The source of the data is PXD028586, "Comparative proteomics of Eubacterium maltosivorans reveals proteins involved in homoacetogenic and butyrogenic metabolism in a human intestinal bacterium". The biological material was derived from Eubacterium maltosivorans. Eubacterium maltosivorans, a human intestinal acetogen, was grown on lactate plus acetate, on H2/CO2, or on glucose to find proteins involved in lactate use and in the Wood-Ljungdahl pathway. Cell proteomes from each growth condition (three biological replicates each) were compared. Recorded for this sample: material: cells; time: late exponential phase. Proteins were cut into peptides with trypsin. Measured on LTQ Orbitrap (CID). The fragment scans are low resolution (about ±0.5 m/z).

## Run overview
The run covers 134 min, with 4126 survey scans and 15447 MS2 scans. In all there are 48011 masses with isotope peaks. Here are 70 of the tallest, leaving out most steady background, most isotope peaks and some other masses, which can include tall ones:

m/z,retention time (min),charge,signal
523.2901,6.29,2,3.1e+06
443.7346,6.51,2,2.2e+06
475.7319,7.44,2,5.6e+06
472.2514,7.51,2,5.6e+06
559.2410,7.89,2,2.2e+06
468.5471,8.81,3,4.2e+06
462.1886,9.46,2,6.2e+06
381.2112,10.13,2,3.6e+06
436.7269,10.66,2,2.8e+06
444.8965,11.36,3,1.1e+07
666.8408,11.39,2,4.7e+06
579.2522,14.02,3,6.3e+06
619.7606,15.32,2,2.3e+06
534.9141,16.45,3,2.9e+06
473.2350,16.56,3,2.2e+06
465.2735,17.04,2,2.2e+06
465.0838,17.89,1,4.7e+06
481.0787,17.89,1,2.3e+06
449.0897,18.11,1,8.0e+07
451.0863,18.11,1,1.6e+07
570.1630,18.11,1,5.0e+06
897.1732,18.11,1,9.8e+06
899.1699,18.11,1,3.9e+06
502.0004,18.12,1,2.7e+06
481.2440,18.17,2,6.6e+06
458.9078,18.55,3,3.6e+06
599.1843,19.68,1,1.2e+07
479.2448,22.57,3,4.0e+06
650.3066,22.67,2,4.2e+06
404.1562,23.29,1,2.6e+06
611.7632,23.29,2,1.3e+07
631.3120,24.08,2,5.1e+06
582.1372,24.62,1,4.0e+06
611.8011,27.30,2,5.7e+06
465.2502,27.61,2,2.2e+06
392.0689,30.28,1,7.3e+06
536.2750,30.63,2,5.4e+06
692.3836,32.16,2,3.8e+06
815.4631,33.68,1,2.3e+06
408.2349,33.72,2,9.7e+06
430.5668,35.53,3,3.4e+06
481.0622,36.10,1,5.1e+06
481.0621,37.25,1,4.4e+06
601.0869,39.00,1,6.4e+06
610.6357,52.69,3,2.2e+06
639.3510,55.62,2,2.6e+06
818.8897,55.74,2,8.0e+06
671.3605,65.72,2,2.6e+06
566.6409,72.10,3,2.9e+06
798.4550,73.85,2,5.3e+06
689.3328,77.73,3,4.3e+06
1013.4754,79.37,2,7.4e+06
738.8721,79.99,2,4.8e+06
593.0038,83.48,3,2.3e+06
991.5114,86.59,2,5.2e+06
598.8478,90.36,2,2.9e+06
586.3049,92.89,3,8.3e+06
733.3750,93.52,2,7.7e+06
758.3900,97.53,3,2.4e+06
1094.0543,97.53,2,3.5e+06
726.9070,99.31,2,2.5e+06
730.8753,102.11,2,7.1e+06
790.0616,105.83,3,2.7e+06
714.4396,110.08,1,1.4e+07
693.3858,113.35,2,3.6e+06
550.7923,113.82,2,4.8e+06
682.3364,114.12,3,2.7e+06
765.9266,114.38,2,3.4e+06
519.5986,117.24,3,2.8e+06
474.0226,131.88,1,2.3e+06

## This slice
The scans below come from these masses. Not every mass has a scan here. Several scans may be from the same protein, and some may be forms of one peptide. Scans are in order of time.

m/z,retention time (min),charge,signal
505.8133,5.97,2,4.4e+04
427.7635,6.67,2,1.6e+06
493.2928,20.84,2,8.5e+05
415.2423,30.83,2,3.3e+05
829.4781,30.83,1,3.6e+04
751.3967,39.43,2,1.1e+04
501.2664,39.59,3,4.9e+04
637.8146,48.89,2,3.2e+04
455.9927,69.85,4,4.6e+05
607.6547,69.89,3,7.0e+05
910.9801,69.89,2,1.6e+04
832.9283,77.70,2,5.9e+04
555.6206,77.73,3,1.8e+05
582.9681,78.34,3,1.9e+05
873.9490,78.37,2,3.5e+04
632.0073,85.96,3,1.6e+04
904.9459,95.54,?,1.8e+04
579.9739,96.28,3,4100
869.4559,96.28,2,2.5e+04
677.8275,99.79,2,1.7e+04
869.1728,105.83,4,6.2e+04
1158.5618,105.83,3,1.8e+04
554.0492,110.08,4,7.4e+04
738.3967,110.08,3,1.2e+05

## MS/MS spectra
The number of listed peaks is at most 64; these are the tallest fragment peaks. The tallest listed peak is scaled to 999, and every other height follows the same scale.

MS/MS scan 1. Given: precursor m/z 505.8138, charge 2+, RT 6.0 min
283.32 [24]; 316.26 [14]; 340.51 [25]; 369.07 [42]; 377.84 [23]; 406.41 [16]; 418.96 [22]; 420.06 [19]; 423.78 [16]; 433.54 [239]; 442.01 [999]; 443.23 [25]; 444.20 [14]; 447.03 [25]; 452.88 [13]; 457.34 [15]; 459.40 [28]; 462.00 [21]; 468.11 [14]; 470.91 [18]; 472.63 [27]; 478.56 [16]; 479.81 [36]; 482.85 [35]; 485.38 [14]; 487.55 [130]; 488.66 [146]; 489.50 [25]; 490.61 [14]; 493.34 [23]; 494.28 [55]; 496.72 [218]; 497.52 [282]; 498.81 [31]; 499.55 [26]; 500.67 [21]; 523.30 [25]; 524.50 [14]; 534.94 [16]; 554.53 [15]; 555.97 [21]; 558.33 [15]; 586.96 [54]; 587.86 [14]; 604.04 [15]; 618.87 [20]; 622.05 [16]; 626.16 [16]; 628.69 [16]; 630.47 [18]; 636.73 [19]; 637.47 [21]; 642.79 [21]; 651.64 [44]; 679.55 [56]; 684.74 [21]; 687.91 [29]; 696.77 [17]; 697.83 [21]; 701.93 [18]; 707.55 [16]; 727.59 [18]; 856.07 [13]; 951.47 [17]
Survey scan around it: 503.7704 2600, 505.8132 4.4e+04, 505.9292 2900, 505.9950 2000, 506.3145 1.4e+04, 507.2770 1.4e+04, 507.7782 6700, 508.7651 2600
Peak assignments: y4 at 488.66 | b5 at 523.30 | b6 at 679.55 | p-H2O 2+ at 496.72 | y4 13C at 489.50
Rank 1: RGLPVRGQK
Posterior probability: 0.90
Protein: Small ribosomal subunit protein uS13 (rpsM, A0A4P9C8H4)

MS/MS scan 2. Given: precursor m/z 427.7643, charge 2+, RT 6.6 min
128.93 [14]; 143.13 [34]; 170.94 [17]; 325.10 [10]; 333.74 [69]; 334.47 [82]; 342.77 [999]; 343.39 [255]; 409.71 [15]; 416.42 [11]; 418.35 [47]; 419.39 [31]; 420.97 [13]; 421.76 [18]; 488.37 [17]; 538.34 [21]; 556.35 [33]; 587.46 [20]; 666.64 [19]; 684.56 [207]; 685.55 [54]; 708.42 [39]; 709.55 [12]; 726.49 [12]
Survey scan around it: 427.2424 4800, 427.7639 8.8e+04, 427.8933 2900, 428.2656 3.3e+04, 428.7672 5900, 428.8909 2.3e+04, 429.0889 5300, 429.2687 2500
Peak assignments: y5 at 587.46 | y6 at 684.56 | y6 2+ at 342.77 | b7 at 708.42 | a2 at 143.13 | y6 13C at 685.55 | b7 13C at 709.55
Rank 1: GLPVRGQK
Posterior probability: 0.99
Protein: Small ribosomal subunit protein uS13 (rpsM, A0A4P9C8H4)

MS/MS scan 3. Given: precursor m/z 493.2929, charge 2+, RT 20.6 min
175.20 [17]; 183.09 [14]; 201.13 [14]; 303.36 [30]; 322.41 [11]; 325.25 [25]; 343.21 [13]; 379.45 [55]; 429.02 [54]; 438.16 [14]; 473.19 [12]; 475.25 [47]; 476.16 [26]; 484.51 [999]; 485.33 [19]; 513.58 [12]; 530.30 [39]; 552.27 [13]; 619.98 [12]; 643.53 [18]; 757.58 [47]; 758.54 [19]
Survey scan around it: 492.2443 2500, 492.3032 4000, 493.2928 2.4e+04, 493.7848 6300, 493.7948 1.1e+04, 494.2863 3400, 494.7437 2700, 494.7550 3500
Peak assignments: y1 at 175.20 | y2 at 303.36 | y4 at 530.30 | y6 at 757.58 | y6 2+ at 379.45 | y7 2+ at 429.02 | b3-H2O at 325.25 | p-H2O 2+ at 484.51 | y6 13C at 758.54
Rank 1: EVNLNIKR
Posterior probability: 0.99
Protein: Small ribosomal subunit protein uS13 (rpsM, A0A4P9C8H4)

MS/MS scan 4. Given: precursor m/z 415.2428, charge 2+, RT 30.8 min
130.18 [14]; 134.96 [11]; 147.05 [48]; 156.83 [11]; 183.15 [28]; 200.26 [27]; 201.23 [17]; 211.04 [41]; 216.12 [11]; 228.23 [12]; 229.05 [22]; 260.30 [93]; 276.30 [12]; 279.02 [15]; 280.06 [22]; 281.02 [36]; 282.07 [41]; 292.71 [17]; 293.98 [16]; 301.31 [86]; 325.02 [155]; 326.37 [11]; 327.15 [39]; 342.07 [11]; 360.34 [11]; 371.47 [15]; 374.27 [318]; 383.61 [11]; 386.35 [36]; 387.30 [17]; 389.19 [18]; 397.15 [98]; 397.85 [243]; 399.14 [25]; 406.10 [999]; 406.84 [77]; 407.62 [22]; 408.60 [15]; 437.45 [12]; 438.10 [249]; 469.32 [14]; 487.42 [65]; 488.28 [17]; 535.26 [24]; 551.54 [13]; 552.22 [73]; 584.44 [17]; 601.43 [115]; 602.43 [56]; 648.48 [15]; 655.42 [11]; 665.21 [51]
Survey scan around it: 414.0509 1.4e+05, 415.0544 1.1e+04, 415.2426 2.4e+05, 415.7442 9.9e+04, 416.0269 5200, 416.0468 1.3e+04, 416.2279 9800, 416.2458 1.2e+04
Relative to scan 3, the neutral mass is about 156.10 Da lighter. Shifted by that mass, divided by the ion's charge: scan 3's y2 to 147.05 (y1 here), y4 to 374.27 (y3 here), y6 to 601.43 (y5 here), y6 2+ to 301.31 (y5 2+ here).
Peak assignments: y1 at 147.05 | y2 at 260.30 | y3 at 374.27 | y4 at 487.42 | y5 at 601.43 | y5 2+ at 301.31 | b2 at 229.05 | p-H2O 2+ at 406.10 | y4 13C at 488.28 | y5 13C at 602.43
Rank 1: EVNLNIK
Posterior probability: 0.98
Protein: Small ribosomal subunit protein uS13 (rpsM, A0A4P9C8H4)

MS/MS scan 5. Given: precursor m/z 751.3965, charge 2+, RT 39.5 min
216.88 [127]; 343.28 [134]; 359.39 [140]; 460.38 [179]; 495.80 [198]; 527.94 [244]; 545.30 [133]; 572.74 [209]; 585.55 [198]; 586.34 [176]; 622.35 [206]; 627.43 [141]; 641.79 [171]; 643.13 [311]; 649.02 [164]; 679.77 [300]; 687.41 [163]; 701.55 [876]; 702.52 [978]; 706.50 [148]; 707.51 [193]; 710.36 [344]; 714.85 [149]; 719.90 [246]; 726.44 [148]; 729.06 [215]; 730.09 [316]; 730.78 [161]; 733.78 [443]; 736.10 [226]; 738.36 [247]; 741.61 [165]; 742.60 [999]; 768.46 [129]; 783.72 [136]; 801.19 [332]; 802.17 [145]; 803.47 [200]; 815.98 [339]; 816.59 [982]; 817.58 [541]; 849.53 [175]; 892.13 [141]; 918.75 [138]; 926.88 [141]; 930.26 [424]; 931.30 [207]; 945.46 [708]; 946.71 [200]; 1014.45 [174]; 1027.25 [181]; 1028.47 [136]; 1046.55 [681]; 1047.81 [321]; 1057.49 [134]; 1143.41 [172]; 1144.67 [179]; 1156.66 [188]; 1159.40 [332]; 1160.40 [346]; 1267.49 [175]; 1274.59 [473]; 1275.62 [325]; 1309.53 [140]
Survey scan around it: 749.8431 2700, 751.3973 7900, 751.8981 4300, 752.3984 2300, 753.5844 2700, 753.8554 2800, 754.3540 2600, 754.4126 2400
Peak assignments: y3 at 359.39 | y6 at 701.55 | y7 at 816.59 | y8 at 945.46 | y9 at 1046.55 | y10 at 1159.40 | y11 at 1274.59 | b3 at 343.28 | b7 at 801.19 | b8 at 930.26 | b10 at 1143.41 | b12-H2O at 1309.53 | p-H2O 2+ at 742.60 | b7 13C at 802.17 | y7 13C at 817.58 | b8 13C at 931.30 | y11 13C at 1275.62
Rank 1: VKDLTEN(deam)EVNALR
Posterior probability: 0.60
Not ruled out: VKDLTENEVN(deam)ALR [0.35]
Positional isomers that this scan does not fully resolve.
Protein: Small ribosomal subunit protein uS13 (rpsM, A0A4P9C8H4)

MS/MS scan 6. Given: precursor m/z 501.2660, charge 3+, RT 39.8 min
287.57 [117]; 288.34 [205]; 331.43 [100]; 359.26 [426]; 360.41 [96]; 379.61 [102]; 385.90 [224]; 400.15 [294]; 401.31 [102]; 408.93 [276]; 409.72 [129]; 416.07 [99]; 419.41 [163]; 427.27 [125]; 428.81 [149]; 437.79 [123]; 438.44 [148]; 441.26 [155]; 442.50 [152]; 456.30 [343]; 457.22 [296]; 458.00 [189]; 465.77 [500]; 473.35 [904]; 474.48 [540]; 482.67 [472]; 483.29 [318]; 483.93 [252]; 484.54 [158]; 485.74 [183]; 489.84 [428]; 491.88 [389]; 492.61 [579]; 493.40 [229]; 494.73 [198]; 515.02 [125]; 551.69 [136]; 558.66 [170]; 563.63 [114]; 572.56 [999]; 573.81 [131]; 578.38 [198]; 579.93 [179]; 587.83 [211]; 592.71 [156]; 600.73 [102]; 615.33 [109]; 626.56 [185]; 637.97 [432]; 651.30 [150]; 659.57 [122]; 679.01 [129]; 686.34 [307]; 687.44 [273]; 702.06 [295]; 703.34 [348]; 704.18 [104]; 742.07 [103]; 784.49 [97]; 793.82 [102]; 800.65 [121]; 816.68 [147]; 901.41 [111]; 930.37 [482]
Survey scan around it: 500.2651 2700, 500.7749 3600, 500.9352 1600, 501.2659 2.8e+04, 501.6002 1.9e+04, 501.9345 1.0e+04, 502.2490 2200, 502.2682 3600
Peak assignments: y2 at 288.34 | y3 at 359.26 | y7 2+ at 408.93 | y11 2+ at 637.97 | y12 2+ at 702.06 | b4 at 456.30 | b6 at 686.34 | b8 at 930.37 | b8 2+ at 465.77 | y4 or y8 2+ at 473.35 | b10 2+ or y5 at 572.56 | y3 13C at 360.41
Rank 1: VKDLTEN(deam)EVNALR
Posterior probability: 0.85
Not ruled out: another sequence or form [0.15]
Protein: Small ribosomal subunit protein uS13 (rpsM, A0A4P9C8H4)

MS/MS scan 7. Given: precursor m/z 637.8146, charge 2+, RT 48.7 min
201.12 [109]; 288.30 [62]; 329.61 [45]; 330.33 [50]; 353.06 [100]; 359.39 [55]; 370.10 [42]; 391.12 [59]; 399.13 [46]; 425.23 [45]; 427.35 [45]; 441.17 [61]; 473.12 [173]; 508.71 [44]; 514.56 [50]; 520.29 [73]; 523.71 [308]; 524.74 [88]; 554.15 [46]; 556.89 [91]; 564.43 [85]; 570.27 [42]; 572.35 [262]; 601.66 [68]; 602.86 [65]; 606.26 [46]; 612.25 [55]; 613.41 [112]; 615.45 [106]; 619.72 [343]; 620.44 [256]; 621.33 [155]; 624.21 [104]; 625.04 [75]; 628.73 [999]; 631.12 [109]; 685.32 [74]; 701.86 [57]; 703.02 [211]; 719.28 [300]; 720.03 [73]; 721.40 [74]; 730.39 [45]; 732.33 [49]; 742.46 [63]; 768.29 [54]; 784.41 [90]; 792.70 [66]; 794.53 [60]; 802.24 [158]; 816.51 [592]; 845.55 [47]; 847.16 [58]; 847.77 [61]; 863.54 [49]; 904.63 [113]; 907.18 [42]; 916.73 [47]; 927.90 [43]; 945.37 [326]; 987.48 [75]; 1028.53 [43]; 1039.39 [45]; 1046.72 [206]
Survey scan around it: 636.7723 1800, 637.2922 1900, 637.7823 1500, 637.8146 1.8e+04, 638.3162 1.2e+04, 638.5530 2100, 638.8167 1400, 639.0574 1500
Relative to scan 6, the neutral mass is about 227.16 Da lighter. The peaks in common include scan 6's y2 and y3. Shifted by that mass: scan 6's b8 to 703.02 (b6 here).
Peak assignments: y2 at 288.30 | y3 at 359.39 | y4 at 473.12 | y5 at 572.35 | y7 at 816.51 | y8 at 945.37 | y9 at 1046.72 | y9 2+ at 523.71 | b6 at 703.02 | b7 at 802.24 | b9 at 987.48 | y9-H2O at 1028.53 | b4-H2O at 441.17 | b6-H2O at 685.32 | b7-H2O at 784.41 | a2 at 201.12 | p-H2O 2+ at 628.73
Rank 1: DLTEN(deam)EVNALR
Posterior probability: 0.98
Protein: Small ribosomal subunit protein uS13 (rpsM, A0A4P9C8H4)

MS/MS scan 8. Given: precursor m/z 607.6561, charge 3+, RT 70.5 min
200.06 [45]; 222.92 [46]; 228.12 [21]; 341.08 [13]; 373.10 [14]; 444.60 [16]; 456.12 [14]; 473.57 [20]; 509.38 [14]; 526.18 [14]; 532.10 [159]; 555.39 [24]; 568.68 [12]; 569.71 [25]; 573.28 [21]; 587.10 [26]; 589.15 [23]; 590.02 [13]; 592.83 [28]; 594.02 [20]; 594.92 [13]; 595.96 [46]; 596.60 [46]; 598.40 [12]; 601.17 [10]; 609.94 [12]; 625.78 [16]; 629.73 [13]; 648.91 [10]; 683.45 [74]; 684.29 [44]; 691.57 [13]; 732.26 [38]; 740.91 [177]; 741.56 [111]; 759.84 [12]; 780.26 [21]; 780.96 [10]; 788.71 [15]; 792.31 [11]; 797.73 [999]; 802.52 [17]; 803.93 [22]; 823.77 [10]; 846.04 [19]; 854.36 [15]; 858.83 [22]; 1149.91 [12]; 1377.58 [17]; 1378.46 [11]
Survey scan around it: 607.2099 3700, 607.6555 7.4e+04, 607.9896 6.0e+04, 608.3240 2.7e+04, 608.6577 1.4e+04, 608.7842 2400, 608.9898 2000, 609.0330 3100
Peak assignments: y3 2+ at 222.92 | y8 2+ at 473.57 | y11 2+ at 683.45 | y12 2+ at 740.91 | y13 2+ at 797.73 | y13 3+ at 532.10 | y14 3+ at 569.71 | b2 at 228.12 | a2 at 200.06
Rank 1: NILDEKYTVEGDLRR
Posterior probability: 0.99
Protein: Small ribosomal subunit protein uS13 (rpsM, A0A4P9C8H4)

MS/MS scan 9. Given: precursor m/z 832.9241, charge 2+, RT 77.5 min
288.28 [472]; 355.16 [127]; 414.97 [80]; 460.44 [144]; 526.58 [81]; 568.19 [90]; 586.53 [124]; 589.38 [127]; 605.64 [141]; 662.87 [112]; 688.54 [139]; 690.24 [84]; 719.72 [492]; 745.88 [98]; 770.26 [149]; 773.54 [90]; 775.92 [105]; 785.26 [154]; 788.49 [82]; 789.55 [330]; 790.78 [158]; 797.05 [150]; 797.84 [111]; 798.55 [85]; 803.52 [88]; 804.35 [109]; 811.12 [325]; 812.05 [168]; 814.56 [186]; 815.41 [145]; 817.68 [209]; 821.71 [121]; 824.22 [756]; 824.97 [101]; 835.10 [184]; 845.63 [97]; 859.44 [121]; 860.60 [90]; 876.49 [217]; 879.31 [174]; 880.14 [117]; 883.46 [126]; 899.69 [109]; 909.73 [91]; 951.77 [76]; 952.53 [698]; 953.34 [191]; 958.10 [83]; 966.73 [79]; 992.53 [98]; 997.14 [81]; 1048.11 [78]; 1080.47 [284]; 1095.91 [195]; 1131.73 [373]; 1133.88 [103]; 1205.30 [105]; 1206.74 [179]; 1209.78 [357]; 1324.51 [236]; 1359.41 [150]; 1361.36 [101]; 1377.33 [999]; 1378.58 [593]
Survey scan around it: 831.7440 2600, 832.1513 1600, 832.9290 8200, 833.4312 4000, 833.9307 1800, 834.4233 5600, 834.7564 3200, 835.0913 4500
Relative to scan 8, this peptide measures about 156.11 Da lighter. Shifted by that mass, divided by the ion's charge: that scan's y11 2+ to 605.64 (y10 2+ here), y12 2+ to 662.87 (y11 2+ here), y13 2+ to 719.72 (y12 2+ here).
Peak assignments: y2 at 288.28 | y4 at 460.44 | y5 at 589.38 | y6 at 688.54 | y7 at 789.55 | y8 at 952.53 | y9 at 1080.47 | y10 at 1209.78 | y10 2+ at 605.64 | y11 at 1324.51 | y11 2+ at 662.87 | y12 2+ at 719.72 | y13 2+ at 775.92 | b7 at 876.49 | b5-NH3 at 568.19 | b7-NH3 at 859.44 | p-H2O 2+ at 824.22 | y8 13C at 953.34
Rank 1: NILDEKYTVEGDLR
Posterior probability: 0.99
Protein: Small ribosomal subunit protein uS13 (rpsM, A0A4P9C8H4)

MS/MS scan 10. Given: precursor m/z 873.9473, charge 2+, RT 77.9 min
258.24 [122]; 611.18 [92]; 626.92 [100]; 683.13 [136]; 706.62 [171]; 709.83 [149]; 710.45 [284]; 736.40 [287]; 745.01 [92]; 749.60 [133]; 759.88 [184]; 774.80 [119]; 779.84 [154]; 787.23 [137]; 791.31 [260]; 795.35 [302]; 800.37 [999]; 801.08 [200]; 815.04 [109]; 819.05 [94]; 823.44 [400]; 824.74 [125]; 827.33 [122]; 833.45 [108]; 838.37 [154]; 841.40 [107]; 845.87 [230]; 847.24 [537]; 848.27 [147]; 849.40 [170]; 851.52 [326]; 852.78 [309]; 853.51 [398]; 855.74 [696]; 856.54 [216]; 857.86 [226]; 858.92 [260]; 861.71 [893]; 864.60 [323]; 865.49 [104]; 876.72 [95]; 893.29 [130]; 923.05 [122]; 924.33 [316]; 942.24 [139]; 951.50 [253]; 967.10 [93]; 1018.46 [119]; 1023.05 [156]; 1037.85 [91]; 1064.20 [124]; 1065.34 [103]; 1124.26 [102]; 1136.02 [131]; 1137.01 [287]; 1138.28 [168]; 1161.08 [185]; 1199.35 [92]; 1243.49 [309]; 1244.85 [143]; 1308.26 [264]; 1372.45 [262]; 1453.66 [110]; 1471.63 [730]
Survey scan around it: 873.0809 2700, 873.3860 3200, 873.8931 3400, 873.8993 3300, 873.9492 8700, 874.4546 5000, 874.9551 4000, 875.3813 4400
Peak assignments: y7 at 924.33 | y13 2+ at 779.84 | b6 at 611.18 | b7 at 710.45 | b9 at 951.50 | b11 at 1243.49 | b12 at 1372.45 | b13 at 1471.63 | b14 2+ at 800.37 | b13-H2O at 1453.66 | b8 or y14 2+ at 823.44 | p-H2O 2+ at 864.60
Rank 1: TSHITAVLKEYEVQE
Posterior probability: 0.99
Protein: Large ribosomal subunit protein uL22 (rplV, A0A4P9C8J4)

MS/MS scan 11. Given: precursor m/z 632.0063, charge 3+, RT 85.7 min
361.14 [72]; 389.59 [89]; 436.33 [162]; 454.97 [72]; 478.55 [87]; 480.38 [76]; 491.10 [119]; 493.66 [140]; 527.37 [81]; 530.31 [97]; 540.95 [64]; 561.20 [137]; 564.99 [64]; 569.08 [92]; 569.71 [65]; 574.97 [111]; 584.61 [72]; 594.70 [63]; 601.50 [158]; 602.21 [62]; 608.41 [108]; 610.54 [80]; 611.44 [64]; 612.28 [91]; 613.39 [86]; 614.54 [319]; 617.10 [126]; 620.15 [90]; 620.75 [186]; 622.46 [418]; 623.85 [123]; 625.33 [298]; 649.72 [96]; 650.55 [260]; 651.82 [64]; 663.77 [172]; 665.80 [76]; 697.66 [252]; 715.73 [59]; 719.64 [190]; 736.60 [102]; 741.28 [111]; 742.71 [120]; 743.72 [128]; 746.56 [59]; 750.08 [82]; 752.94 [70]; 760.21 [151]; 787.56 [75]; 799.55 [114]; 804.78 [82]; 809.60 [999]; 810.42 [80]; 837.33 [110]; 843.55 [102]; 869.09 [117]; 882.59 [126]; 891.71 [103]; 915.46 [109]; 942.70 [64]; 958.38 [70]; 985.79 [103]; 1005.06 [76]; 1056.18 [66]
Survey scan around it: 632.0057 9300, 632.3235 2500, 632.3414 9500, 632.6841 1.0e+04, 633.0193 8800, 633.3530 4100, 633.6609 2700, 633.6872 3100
Peak assignments: y5 at 614.54 | y7 at 799.55 | y9 2+ at 493.66 | y10 2+ at 574.97 | y13 2+ at 752.94 | y14 2+ at 809.60 | b6 at 746.56 | b8 2+ at 491.10 | b10 2+ at 612.28 | y11-H2O 2+ at 622.46 | b14-H2O 2+ at 787.56
Rank 1: LYIDQIYADQGPTLKR
Posterior probability: 0.45
Not ruled out: another sequence or form [0.55]
Protein: Large ribosomal subunit protein uL22 (rplV, A0A4P9C8J4), if the peptide is right

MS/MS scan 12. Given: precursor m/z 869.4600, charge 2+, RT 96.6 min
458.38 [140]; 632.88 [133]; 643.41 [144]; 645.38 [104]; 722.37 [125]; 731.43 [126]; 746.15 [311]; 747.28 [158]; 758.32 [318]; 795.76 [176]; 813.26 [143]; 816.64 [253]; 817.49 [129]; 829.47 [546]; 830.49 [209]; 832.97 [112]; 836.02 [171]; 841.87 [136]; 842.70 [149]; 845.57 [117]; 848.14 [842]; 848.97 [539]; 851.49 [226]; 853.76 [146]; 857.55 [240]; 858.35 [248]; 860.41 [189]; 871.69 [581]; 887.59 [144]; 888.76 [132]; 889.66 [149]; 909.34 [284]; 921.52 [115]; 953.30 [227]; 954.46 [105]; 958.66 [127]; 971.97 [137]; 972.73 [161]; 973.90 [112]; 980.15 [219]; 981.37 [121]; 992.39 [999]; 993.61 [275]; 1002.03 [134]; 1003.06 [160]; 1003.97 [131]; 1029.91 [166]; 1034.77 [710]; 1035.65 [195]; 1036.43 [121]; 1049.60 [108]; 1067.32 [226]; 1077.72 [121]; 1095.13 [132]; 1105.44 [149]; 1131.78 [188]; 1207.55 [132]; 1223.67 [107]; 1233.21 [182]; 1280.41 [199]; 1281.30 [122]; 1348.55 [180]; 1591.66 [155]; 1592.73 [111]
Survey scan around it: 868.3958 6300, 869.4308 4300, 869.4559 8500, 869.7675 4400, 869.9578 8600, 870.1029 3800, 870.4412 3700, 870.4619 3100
Peak assignments: y4 at 458.38 | y6 at 643.41 | y7 at 758.32 | y8 at 829.47 | y9 at 992.39 | y10 at 1105.44 | y12 at 1348.55 | y13 2+ at 731.43 | b6 at 746.15 | b7 at 909.34 | b10 at 1223.67 | b11 at 1280.41 | b14 at 1591.66 | p-H2O 2+ at 860.41 | b6 13C at 747.28 | y8 13C at 830.49 | b11 13C at 1281.30 | b14 13C at 1592.73
Rank 1: LYIDQIYADQGPTLK
Posterior probability: 0.99
Protein: Large ribosomal subunit protein uL22 (rplV, A0A4P9C8J4)

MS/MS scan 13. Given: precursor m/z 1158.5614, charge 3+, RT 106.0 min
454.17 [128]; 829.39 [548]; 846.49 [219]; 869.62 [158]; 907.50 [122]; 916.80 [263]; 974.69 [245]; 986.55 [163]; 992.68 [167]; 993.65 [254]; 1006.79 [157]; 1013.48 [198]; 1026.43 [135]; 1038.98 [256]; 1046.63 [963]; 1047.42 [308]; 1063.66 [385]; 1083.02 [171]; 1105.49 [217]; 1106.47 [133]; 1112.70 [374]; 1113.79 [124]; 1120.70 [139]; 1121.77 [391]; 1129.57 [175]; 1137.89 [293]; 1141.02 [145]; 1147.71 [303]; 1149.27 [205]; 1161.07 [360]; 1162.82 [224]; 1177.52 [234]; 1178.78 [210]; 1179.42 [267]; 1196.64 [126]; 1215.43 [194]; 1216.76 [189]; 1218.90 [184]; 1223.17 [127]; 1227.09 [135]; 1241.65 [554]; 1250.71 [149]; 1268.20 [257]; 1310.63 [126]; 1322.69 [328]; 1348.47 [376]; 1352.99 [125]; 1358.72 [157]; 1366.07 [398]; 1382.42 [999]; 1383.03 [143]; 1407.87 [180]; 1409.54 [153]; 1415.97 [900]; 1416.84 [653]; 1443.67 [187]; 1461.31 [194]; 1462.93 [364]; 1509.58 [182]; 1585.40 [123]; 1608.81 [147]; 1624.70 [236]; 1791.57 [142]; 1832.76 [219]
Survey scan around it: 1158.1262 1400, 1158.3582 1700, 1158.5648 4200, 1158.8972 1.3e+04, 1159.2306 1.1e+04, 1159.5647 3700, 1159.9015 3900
Relative to scan 12, the neutral mass is about 1735.76 Da heavier. The peaks in common include that scan's y8, y10 and y12.
Peak assignments: y8 at 829.39 | y10 at 1105.49 | y12 at 1348.47 | y14 at 1624.70 | y15 2+ at 869.62 | y18 2+ at 1046.63 | y21 2+ at 1227.09 | y24 2+ at 1409.54 | y26 2+ at 1509.58 | y30 3+ at 1129.57 | b13 at 1382.42 | b19 2+ at 1063.66 | b22 2+ at 1241.65 | b23 2+ at 1322.69 | b24 2+ at 1358.72 | b25 2+ at 1415.97 | y11-H2O at 1215.43 | y13-H2O at 1443.67 | b18 2+ or y26 3+ at 1006.79 | y10 13C at 1106.47
Rank 1: SALANAENNHNMDPEKLYIDQIYADQGPTLK
Posterior probability: 0.99
Protein: Large ribosomal subunit protein uL22 (rplV, A0A4P9C8J4)

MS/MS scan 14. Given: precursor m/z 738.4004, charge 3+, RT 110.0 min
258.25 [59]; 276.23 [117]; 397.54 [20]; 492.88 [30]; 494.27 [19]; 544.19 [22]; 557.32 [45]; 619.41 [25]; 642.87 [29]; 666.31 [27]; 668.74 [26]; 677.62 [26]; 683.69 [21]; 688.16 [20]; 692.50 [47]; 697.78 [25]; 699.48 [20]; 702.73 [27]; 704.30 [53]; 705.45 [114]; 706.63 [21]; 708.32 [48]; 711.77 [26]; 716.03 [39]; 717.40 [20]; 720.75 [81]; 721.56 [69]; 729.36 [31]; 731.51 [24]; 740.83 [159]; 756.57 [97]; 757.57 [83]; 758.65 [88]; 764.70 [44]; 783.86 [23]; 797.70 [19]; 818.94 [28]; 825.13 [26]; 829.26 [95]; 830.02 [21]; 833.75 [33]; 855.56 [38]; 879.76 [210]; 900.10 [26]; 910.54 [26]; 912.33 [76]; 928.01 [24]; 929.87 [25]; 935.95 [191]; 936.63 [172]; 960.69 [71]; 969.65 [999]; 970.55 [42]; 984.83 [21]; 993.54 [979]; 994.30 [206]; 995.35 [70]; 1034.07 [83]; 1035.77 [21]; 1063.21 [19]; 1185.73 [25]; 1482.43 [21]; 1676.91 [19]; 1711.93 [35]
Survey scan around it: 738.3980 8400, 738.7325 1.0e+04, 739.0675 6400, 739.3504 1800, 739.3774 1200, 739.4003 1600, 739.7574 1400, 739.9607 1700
Peak assignments: y2 at 276.23 | y6 at 731.51 | y10 at 1185.73 | y11 2+ at 642.87 | y13 2+ at 764.70 | y14 2+ at 829.26 | y15 2+ at 879.76 | y16 2+ at 935.95 | y17 2+ at 993.54 | y18 3+ at 705.45 | b5 at 557.32 | b15 2+ at 855.56 | b17 2+ at 969.65 | b18 2+ at 1034.07 | y2-H2O at 258.25 | b17-H2O 2+ at 960.69
Rank 1: VKDLTENEVNALRNILDEK
Posterior probability: 0.99
Protein: Small ribosomal subunit protein uS13 (rpsM, A0A4P9C8H4)

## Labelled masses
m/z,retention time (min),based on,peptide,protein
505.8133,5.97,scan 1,RGLPVRGQK,rpsM
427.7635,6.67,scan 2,GLPVRGQK,rpsM
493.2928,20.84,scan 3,EVNLNIKR,rpsM
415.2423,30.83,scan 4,EVNLNIK,rpsM
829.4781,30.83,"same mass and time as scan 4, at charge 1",EVNLNIK,rpsM
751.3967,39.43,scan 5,VKDLTEN(deam)EVNALR (site uncertain),rpsM
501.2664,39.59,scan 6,VKDLTEN(deam)EVNALR,rpsM
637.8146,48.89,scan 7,DLTEN(deam)EVNALR,rpsM
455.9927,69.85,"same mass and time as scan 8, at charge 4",NILDEKYTVEGDLRR,rpsM
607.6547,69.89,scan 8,NILDEKYTVEGDLRR,rpsM
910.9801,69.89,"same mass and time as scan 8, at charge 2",NILDEKYTVEGDLRR,rpsM
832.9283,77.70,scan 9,NILDEKYTVEGDLR,rpsM
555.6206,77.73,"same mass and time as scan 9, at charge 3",NILDEKYTVEGDLR,rpsM
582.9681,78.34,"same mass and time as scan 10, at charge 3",TSHITAVLKEYEVQE,rplV
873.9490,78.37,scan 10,TSHITAVLKEYEVQE,rplV
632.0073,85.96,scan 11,LYIDQIYADQGPTLKR (only a guess),"rplV, if the peptide is right"
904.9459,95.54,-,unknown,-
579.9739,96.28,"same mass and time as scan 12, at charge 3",LYIDQIYADQGPTLK,rplV
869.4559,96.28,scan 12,LYIDQIYADQGPTLK,rplV
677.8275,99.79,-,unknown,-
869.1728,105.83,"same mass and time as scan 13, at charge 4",SALANAENNHNMDPEKLYIDQIYADQGPTLK,rplV
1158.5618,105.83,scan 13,SALANAENNHNMDPEKLYIDQIYADQGPTLK,rplV
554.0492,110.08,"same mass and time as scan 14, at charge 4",VKDLTENEVNALRNILDEK,rpsM
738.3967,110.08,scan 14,VKDLTENEVNALRNILDEK,rpsM

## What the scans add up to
- Scans 1, 2, 3, 4, 5, 6, 7, 8, 9 and 14: 9 peptides of Small ribosomal subunit protein uS13 (rpsM, A0A4P9C8H4). These scans cover residues 45-80 and 94-102 of its 122 residues.
- Scans 10, 12 and 13: 3 peptides of Large ribosomal subunit protein uL22 (rplV, A0A4P9C8J4). These scans cover residues 53-83 and 100-114 of its 114 residues. Scan 11 may belong here too.